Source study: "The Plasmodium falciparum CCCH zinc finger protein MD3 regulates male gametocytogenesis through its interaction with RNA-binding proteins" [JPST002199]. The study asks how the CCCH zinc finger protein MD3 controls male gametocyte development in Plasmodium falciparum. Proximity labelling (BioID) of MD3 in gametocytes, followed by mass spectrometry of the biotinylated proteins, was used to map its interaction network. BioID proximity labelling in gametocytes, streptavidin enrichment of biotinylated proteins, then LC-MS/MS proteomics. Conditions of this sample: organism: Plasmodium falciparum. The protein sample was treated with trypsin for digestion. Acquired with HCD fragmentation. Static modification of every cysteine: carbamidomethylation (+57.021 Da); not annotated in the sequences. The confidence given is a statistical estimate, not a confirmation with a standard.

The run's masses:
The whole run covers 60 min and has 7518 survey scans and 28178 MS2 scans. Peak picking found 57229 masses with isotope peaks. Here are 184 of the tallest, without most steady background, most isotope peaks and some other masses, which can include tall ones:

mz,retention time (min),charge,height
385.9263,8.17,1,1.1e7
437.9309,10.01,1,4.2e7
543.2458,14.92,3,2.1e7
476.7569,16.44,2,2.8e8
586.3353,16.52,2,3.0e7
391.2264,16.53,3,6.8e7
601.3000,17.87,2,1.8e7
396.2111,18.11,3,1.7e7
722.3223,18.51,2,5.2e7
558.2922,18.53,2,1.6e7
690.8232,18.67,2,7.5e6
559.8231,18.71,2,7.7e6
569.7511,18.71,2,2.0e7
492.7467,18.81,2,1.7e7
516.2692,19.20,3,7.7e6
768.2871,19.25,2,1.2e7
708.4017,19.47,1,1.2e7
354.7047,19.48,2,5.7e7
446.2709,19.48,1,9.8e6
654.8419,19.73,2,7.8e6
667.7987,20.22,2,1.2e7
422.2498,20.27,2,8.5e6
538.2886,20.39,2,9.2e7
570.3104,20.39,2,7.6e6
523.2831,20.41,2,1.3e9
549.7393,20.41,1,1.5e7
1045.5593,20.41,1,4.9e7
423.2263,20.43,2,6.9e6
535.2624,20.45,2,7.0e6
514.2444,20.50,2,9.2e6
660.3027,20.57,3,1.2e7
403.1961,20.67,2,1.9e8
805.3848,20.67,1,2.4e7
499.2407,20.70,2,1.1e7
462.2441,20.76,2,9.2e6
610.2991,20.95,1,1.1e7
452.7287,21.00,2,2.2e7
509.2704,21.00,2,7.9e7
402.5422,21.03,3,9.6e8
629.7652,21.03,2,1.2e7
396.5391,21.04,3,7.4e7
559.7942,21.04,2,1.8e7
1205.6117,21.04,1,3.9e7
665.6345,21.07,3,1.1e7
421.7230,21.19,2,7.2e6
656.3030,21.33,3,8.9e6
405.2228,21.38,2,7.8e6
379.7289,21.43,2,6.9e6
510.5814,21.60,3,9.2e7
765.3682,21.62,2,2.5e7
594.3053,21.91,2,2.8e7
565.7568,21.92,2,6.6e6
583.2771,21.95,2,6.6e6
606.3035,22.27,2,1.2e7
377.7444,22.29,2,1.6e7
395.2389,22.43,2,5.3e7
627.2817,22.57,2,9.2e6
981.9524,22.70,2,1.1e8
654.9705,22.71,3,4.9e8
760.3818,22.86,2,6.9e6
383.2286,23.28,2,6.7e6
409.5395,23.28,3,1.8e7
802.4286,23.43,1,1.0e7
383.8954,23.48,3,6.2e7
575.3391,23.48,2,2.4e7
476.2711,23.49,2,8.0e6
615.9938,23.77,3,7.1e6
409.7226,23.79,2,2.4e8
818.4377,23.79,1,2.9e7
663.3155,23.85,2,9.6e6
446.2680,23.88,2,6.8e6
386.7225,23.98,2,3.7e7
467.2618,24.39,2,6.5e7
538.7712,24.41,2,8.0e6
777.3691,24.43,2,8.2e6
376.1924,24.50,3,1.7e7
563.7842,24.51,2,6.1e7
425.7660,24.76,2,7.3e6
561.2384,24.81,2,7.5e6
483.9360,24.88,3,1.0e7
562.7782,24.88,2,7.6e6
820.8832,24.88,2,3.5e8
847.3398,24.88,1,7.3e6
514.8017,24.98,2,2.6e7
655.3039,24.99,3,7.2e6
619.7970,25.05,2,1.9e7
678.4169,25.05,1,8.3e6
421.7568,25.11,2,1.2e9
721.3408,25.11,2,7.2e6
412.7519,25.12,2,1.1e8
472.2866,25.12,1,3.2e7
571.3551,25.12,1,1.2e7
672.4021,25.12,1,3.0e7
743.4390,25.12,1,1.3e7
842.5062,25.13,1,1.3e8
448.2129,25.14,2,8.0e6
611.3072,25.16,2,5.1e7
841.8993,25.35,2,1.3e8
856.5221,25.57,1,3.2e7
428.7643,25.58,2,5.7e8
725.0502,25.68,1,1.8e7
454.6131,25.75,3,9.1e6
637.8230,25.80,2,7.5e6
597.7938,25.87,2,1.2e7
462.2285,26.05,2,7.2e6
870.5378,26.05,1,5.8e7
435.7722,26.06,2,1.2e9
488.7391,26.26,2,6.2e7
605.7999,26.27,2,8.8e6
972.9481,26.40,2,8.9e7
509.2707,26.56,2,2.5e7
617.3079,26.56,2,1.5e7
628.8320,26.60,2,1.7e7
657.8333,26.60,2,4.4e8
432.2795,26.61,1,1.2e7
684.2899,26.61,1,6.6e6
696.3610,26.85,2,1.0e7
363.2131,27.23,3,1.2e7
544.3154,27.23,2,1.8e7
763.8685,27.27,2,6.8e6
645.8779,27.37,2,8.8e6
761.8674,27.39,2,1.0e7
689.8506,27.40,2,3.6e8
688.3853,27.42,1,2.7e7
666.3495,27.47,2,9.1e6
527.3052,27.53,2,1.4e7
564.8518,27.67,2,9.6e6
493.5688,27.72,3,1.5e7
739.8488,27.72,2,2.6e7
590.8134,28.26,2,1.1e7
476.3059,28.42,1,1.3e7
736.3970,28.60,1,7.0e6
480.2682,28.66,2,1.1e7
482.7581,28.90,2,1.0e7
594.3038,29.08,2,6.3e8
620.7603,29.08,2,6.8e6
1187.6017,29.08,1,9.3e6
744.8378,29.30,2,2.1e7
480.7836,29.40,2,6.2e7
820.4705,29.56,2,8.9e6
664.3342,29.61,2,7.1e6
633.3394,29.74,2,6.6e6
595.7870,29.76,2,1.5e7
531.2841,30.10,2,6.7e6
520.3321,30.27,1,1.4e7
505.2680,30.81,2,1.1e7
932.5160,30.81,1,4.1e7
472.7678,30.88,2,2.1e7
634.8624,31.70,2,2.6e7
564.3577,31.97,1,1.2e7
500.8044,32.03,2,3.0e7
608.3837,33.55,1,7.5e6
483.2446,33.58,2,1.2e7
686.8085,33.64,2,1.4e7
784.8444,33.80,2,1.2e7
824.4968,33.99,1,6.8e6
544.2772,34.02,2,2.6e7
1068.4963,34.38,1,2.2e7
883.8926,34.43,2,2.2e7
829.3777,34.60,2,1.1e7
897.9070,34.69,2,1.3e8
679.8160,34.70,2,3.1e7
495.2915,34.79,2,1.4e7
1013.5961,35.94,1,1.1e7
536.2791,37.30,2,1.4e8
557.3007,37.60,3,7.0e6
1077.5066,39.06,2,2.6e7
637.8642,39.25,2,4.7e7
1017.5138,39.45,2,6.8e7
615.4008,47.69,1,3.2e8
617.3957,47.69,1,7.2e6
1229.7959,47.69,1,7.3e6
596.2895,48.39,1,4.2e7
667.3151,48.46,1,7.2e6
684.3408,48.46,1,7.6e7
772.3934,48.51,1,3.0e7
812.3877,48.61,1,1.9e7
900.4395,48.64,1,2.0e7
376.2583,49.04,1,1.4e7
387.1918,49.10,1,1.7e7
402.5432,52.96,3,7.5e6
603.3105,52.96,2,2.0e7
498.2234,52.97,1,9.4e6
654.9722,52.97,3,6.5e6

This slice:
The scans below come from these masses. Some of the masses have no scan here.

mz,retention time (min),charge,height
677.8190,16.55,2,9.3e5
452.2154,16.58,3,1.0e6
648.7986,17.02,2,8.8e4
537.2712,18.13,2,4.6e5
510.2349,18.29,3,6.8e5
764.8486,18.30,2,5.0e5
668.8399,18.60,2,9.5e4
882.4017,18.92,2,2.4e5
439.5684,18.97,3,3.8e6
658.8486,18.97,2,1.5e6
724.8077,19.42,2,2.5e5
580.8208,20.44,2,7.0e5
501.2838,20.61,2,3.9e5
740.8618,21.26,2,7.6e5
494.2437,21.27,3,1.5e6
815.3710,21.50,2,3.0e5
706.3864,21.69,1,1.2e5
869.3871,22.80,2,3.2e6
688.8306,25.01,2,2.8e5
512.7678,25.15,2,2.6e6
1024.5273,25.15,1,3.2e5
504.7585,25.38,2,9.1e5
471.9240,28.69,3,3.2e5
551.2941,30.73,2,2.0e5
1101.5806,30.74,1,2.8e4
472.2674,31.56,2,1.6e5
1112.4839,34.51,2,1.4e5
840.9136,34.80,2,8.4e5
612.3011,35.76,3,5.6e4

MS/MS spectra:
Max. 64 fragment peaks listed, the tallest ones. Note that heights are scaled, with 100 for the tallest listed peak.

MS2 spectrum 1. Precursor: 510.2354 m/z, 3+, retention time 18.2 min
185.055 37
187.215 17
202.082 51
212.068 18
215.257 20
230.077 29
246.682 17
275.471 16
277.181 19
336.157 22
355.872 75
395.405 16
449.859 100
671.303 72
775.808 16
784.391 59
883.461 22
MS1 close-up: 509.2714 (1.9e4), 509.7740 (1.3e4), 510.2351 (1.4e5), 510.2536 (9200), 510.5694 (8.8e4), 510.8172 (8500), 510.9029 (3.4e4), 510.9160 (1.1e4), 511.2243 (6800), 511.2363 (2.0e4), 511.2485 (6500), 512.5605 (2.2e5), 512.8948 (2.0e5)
What each peak is: y_5 at 671.303; y_6 at 784.391; a_2 at 202.082; b_2 at 230.077; y_7 at 883.461; y_5 2+ at 336.157; b_2-H2O at 212.068
Sequence: DNTNSNVINNHMR
Probability correct: 0.90

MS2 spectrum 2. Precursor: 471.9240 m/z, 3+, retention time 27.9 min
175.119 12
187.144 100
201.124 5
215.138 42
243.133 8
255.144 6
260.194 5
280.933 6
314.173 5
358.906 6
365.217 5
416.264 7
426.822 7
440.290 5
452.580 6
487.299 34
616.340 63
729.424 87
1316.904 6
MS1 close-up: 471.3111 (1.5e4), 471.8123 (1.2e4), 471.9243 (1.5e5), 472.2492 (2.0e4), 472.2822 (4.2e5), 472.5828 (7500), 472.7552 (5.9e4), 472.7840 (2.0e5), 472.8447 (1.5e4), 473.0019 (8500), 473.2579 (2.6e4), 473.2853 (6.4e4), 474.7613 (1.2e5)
What each peak is: y_6 at 729.424; y_5 at 616.340; a_2 at 215.138; y_1 at 175.119; b_2 at 243.133; y_6 2+ at 365.217; internal LEA at 314.173
Sequence: IEELEALLQEAR
Probability correct: 0.90

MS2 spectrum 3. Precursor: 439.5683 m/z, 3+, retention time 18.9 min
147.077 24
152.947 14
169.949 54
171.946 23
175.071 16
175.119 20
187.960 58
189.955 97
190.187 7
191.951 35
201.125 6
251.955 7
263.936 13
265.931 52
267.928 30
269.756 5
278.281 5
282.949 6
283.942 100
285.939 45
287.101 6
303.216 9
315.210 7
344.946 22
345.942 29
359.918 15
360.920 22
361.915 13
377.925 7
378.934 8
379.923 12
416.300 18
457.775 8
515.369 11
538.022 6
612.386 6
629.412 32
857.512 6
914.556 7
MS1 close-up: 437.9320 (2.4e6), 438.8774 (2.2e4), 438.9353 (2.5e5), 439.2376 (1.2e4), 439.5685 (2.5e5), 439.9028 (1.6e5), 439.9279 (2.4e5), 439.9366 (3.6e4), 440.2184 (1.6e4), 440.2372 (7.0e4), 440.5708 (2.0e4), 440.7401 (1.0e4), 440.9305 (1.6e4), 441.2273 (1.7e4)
What each peak is: y_5 at 629.412; a_2 at 147.077; y_1 at 175.119; y_3 at 416.300; b_2 at 175.071; y_4 at 515.369; y_2 at 303.216; y_8 2+ at 457.775; y_5 2+ at 315.210; y_8 at 914.556; y_7 at 857.512; y_5-NH3 at 612.386
Sequence: SSNNGDINVIKR
Probability correct: 0.99

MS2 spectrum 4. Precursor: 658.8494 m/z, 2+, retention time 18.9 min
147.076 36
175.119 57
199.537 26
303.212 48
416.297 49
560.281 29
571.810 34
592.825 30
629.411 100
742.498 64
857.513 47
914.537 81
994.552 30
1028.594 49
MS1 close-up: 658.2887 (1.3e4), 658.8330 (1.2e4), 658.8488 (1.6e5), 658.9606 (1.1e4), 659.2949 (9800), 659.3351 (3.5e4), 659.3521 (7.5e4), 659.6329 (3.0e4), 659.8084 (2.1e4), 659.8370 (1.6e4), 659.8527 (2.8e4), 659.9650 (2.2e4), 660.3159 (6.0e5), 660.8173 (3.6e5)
Same neutral mass as scan 3, in a different charge state and at about the same time. The peaks in common include that scan's y_1, y_2, y_3, y_5, y_7 and y_8.
What each peak is: y_5 at 629.411; y_8 at 914.537; y_6 at 742.498; y_1 at 175.119; y_3 at 416.297; y_9 at 1028.594; y_2 at 303.212; y_7 at 857.513; a_2 at 147.076; y_10 2+ at 571.810
Sequence: SSNNGDINVIKR
Probability correct: 0.99

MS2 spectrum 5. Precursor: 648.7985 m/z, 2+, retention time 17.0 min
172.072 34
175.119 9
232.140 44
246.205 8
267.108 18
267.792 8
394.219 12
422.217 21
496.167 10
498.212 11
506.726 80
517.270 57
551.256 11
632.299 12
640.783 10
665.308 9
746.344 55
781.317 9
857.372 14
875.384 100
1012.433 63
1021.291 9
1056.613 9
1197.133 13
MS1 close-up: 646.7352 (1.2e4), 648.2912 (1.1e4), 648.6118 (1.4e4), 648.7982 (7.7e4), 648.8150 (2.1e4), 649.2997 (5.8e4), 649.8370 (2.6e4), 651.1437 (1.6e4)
What each peak is: y_8 at 875.384; y_9 2+ at 506.726; y_5 at 517.270; y_7 at 746.344; y_2 at 232.140; b_2 at 172.072; b_4 at 422.217; internal HE at 267.108; y_8-H2O at 857.372; a_4 at 394.219; y_6 at 632.299; y_9-NH3 2+ at 498.212; b_5 at 551.256; y_1 at 175.119
Sequence: GNIHENDGVEGR
Probability correct: 0.99

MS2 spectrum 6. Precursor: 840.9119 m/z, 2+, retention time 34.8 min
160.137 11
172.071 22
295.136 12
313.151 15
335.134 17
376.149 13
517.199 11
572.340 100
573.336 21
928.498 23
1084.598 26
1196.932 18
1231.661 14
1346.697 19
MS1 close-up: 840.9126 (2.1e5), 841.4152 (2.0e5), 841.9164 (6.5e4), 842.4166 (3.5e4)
What each peak is: y_5 at 572.340; y_10 at 1084.598; y_8 at 928.498; b_2 at 172.071; y_12 at 1346.697; b_3 at 335.134; internal PSQ at 313.151; y_11 at 1231.661
Sequence: NGYDFGVENIPSQIK
Probability correct: 0.90

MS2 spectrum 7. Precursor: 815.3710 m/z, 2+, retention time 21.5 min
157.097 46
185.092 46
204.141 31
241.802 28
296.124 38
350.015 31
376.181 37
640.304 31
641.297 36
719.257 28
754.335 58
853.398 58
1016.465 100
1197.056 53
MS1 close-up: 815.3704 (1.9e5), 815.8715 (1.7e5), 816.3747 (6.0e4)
What each peak is: y_8 at 1016.465; y_6 at 754.335; y_7 at 853.398; b_2 at 185.092; a_2 at 157.097; b_3-H2O at 296.124; y_3 at 376.181; y_5 at 640.304
Sequence: PSENSVYVNTYNDK
Probability correct: 0.90

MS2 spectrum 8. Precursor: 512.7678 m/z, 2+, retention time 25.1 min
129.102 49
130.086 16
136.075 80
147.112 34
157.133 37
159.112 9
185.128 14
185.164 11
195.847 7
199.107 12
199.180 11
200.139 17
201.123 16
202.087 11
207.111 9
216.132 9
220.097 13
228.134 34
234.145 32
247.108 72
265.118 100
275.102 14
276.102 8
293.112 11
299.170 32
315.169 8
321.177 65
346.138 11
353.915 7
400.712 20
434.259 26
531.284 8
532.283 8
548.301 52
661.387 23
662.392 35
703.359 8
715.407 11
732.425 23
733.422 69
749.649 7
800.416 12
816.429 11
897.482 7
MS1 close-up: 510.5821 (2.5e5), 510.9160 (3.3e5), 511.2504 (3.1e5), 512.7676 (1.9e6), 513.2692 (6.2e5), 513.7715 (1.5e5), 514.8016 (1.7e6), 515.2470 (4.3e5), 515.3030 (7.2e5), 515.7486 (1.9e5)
What each peak is: a_2 at 265.118; imm. Y at 136.075; y_3 at 321.177; y_5 at 548.301; y_1-H2O at 129.102; internal AL-CO at 157.133; internal LN at 228.134; y_1 at 147.112; internal ALN at 299.170; y_2 at 234.145; y_4 at 434.259; y_7 at 732.425; y_6 at 661.387; internal LN-CO at 200.139; y_1-NH3 at 130.086; internal IS at 201.123; b_2-H2O at 275.102; internal AL at 185.128; b_2 at 293.112; b_3-H2O at 346.138; y_2-H2O at 216.132
Sequence: EYALNISSK
Probability correct: 0.99

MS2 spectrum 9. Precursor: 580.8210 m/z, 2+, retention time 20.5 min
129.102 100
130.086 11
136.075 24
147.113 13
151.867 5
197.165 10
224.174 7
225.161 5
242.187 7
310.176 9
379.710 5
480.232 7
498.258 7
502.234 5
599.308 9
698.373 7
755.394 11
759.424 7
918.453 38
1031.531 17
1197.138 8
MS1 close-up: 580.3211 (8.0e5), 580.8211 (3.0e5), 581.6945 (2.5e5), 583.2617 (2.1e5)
What each peak is: y_1-H2O at 129.102; y_8 at 918.453; imm. Y at 136.075; y_9 at 1031.531; y_1 at 147.113; y_1-NH3 at 130.086; y_7 at 755.394; y_5 at 599.308; y_2 at 310.176; y_6 at 698.373; y_4 at 498.258; b_2-H2O at 224.174; b_2 at 242.187; b_2-NH3 at 225.161
Sequence: KLYGVTSTYK via the M+1 peak
Probability correct: 0.99

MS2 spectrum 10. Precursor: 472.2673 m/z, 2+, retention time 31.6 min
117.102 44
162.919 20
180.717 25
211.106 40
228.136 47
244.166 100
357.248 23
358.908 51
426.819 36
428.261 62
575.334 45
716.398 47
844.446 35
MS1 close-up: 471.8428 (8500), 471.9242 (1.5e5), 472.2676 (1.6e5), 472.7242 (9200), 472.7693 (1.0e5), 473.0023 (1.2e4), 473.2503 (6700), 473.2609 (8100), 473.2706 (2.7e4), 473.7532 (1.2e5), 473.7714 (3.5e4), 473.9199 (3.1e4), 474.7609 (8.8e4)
What each peak is: y_2 at 244.166; b_2 at 228.136; y_6 at 716.398; b_2-NH3 at 211.106; y_7 at 844.446; y_3 at 357.248
Sequence: VQLMDLPK
Probability correct: 0.99

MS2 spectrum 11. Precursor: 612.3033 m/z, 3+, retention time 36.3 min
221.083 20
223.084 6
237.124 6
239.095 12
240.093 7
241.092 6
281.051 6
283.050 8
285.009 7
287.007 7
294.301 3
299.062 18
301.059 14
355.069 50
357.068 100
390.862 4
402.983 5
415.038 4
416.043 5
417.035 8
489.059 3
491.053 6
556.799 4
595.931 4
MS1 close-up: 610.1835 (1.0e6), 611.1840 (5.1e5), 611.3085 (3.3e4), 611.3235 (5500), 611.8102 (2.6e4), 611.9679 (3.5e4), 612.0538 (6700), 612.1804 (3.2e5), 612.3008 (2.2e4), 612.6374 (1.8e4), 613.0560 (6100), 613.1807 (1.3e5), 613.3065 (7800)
What each peak is: none
Sequence: no peptide assigned

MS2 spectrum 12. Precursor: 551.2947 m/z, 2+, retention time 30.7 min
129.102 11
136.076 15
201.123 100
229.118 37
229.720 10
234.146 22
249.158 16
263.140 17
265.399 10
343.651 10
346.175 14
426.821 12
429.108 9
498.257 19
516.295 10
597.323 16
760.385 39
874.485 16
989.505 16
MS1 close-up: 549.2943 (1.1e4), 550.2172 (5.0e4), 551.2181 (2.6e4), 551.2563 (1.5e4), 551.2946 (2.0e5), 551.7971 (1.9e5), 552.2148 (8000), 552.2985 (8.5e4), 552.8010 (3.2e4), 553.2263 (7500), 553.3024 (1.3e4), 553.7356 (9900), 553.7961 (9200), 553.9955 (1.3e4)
What each peak is: a_2 at 201.123; y_6 at 760.385; b_2 at 229.118; y_2 at 234.146; y_4 at 498.257; internal YV at 263.140; y_5 at 597.323; imm. Y at 136.076; y_1-H2O at 129.102
Sequence: DLIYVTYSK
Probability correct: 0.99

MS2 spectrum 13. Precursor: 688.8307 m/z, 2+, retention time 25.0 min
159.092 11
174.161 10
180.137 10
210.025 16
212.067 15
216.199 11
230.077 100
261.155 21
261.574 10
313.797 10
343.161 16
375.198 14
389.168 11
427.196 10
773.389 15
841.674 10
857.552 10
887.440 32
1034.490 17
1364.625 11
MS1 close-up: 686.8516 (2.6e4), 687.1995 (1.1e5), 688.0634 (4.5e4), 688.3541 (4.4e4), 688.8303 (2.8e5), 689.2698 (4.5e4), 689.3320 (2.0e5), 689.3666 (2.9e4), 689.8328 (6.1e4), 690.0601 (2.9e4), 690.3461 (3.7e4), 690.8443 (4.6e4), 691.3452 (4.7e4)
What each peak is: b_2 at 230.077; y_8 at 887.440; y_2 at 261.155; b_3 at 343.161; b_2-H2O at 212.067; y_7 at 773.389; y_3 at 375.198
Sequence: DNIFNGNNLNNK
Probability correct: 0.99

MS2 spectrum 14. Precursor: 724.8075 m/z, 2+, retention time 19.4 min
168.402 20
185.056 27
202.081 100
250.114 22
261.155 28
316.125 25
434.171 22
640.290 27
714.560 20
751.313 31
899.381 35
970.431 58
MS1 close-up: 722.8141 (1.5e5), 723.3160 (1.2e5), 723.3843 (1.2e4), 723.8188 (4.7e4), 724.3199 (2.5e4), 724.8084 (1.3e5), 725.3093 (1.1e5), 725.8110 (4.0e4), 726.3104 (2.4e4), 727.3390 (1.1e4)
What each peak is: b_2 at 202.081; y_8 at 970.431; y_7 at 899.381; y_6-NH3 at 751.313; y_2 at 261.155; y_5 at 640.290; b_2-NH3 at 185.056; b_3 at 316.125
Sequence: SNNYAMQSYENK
Probability correct: 0.99

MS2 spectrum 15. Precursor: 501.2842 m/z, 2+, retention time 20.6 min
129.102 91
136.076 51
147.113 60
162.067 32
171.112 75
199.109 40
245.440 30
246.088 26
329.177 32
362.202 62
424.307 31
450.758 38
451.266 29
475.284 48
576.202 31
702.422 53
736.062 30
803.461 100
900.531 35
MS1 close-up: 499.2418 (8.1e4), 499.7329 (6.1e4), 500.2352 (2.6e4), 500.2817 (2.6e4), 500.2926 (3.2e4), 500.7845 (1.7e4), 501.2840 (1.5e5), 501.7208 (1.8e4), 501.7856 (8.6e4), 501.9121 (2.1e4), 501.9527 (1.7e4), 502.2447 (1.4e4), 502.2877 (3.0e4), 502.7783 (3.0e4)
What each peak is: y_7 at 803.461; y_1-H2O at 129.102; a_2 at 171.112; y_3 at 362.202; y_1 at 147.113; y_6 at 702.422; y_4 at 475.284; b_2 at 199.109; y_8 2+ at 450.758; y_8 at 900.531
Sequence: TPTNIISQK
Probability correct: 0.99

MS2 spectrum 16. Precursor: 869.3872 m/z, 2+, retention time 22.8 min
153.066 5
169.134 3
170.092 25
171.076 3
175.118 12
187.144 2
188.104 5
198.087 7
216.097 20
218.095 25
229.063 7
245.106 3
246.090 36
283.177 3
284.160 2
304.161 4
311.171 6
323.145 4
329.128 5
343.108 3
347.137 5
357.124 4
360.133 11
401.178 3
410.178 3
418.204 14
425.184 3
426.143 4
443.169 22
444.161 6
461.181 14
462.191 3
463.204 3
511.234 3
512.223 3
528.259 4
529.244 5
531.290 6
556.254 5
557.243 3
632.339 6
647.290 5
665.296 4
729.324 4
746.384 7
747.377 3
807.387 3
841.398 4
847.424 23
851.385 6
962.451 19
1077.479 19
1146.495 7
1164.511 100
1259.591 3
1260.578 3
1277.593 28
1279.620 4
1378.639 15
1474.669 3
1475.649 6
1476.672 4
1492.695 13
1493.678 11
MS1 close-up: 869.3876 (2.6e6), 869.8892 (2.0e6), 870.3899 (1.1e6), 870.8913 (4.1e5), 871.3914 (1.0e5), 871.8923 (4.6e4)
What each peak is: y_10 at 1164.511; b_2 at 246.090; y_11 at 1277.593; a_2 at 218.095; y_7 at 847.424; b_4-H2O at 443.169; internal NT at 216.097; y_8 at 962.451; y_9 at 1077.479; y_12 at 1378.639; b_4 at 461.181; y_3 at 418.204; y_13 at 1492.695; y_1 at 175.118; b_3 at 360.133; internal NT-H2O at 198.087; y_6 at 746.384; b_2-NH3 at 229.063; y_10-H2O at 1146.495; y_13-NH3 at 1475.649; y_5 at 632.339; y_4 at 531.290; b_5-H2O at 556.254; internal MNT-H2O at 329.128; internal NT-CO at 188.104; internal MNT at 347.137; y_2 at 304.161; b_3-NH3 at 343.108; y_11-NH3 at 1260.578; y_11-H2O at 1259.591; y_3-NH3 at 401.178; b_5-NH3 at 557.243; y_13-H2O at 1474.669
Sequence: NMNTISDDTNTINER
Probability correct: 0.99

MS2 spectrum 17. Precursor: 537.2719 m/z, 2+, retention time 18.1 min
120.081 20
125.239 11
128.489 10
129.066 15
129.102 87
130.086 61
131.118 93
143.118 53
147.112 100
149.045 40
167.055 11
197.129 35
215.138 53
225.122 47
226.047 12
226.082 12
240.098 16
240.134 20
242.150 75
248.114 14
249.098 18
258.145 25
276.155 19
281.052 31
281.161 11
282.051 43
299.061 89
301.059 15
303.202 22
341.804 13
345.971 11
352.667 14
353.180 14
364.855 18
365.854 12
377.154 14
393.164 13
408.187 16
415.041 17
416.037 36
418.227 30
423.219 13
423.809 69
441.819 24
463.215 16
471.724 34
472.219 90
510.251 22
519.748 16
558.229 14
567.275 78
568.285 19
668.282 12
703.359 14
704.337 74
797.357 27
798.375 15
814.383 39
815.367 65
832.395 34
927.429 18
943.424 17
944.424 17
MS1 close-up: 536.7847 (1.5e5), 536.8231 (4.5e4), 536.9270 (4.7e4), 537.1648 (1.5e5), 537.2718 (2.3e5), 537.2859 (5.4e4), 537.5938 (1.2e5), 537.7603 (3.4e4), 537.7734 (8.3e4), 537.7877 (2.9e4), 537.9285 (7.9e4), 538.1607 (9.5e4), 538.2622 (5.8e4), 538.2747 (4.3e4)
What each peak is: none
Sequence: no peptide assigned

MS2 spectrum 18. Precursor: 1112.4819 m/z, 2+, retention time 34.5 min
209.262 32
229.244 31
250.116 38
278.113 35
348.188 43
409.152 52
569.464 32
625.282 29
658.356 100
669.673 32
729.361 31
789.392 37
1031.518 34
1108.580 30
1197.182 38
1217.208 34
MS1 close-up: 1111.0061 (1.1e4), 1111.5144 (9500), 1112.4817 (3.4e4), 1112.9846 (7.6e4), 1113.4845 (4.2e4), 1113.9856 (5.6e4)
What each peak is: y_6 at 658.356; b_3 at 409.152; y_3 at 348.188; a_2 at 250.116; y_7 at 789.392; b_2 at 278.113
Sequence: NYMYNINNMNYMPNVNSK
Probability correct: 0.90

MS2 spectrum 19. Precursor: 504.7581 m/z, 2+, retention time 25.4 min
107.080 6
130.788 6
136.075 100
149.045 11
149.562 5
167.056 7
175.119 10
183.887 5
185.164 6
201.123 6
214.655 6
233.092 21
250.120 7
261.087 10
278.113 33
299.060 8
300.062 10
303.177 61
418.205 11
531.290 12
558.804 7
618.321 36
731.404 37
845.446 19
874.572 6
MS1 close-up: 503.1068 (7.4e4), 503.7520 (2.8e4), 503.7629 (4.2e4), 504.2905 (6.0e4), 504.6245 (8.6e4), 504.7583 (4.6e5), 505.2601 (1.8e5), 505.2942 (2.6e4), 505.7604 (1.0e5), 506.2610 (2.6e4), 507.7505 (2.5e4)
What each peak is: imm. Y at 136.075; y_2 at 303.177; y_6 at 731.404; y_5 at 618.321; b_2 at 278.113; y_7 at 845.446; y_4 at 531.290; y_3 at 418.205; b_2-NH3 at 261.087; y_1 at 175.119; a_2 at 250.120; internal LS at 201.123
Sequence: YNLSLDQR
Probability correct: 0.99

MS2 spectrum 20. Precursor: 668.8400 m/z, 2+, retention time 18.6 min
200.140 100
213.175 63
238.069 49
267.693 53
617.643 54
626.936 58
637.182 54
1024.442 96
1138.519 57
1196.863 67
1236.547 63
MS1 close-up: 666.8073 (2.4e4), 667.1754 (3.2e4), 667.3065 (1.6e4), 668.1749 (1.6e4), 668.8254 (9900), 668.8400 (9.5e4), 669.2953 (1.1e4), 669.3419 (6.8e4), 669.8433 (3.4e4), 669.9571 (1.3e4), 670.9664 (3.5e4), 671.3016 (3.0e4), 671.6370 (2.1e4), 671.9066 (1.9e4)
What each peak is: b_2 at 200.140; y_8 at 1024.442
Sequence: AKIEQETENFK
Probability correct: 0.60
Other candidates: something unlisted (confidence 0.40)

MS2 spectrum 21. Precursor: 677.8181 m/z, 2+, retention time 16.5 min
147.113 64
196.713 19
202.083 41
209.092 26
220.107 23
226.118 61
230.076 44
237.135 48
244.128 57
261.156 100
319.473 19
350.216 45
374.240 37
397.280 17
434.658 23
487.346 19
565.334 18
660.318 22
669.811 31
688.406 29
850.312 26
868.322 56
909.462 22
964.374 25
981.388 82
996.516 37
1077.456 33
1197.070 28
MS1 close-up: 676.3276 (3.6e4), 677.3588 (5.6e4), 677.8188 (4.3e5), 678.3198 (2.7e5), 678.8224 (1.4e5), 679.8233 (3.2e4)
What each peak is: y_2 at 261.156; b_9 at 981.388; y_1 at 147.113; y_2-NH3 at 244.128; b_8 at 868.322; b_2 at 230.076; a_2 at 202.083; y_3 at 374.240; y_9 at 996.516; b_10-NH3 at 1077.456; y_6 at 688.406; b_8-H2O at 850.312; b_9-NH3 at 964.374; b_8 2+ at 434.658
Sequence: NDEGNHSNLLNK
Probability correct: 0.99

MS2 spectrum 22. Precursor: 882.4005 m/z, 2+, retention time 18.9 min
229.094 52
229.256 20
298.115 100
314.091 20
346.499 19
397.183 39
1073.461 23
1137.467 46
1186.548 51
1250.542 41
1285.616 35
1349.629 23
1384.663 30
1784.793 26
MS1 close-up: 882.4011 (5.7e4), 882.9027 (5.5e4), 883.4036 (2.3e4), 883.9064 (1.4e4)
What each peak is: b_3-H2O at 298.115; b_2 at 229.094; y_10-CH4SO at 1186.548; y_9 at 1137.467; y_10 at 1250.542; b_4-H2O at 397.183; y_11-CH4SO at 1285.616; y_11 at 1349.629; y_9-CH4SO at 1073.461
Sequence: NNSVVLNNTNM[Oxidation]EENR
Probability correct: 0.90

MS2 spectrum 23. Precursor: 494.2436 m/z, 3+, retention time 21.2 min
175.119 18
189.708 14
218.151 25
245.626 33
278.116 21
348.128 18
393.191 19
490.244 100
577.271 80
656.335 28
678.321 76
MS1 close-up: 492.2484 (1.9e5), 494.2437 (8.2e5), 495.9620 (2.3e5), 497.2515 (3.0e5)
What each peak is: y_4 at 490.244; y_5 at 577.271; y_6 at 678.321; y_4 2+ at 245.626; b_6 at 656.335; y_3 at 393.191; y_1 at 175.119
Sequence: VKAENNFTSPMSR
Probability correct: 0.99

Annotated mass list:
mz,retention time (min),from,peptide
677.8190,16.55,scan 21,NDEGNHSNLLNK
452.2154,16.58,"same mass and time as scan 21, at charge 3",NDEGNHSNLLNK
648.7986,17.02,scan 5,GNIHENDGVEGR
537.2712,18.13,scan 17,no label
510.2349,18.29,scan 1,DNTNSNVINNHMR
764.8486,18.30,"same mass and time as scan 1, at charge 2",DNTNSNVINNHMR
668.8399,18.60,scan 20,AKIEQETENFK (uncertain)
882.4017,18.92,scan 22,NNSVVLNNTNM[Oxidation]EENR
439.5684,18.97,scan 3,SSNNGDINVIKR
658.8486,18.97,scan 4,SSNNGDINVIKR
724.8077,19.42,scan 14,SNNYAMQSYENK
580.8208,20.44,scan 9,KLYGVTSTYK via the M+1 peak
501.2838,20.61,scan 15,TPTNIISQK
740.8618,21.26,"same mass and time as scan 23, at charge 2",VKAENNFTSPMSR
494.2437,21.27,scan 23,VKAENNFTSPMSR
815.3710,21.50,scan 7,PSENSVYVNTYNDK
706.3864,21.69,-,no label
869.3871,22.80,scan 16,NMNTISDDTNTINER
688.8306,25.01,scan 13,DNIFNGNNLNNK
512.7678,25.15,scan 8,EYALNISSK
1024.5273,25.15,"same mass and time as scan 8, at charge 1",EYALNISSK
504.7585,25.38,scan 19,YNLSLDQR
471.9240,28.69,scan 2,IEELEALLQEAR
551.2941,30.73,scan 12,DLIYVTYSK
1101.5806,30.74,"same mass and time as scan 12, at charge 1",DLIYVTYSK
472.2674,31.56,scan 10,VQLMDLPK
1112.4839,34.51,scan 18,NYMYNINNMNYMPNVNSK
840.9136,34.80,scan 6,NGYDFGVENIPSQIK
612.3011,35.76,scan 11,no label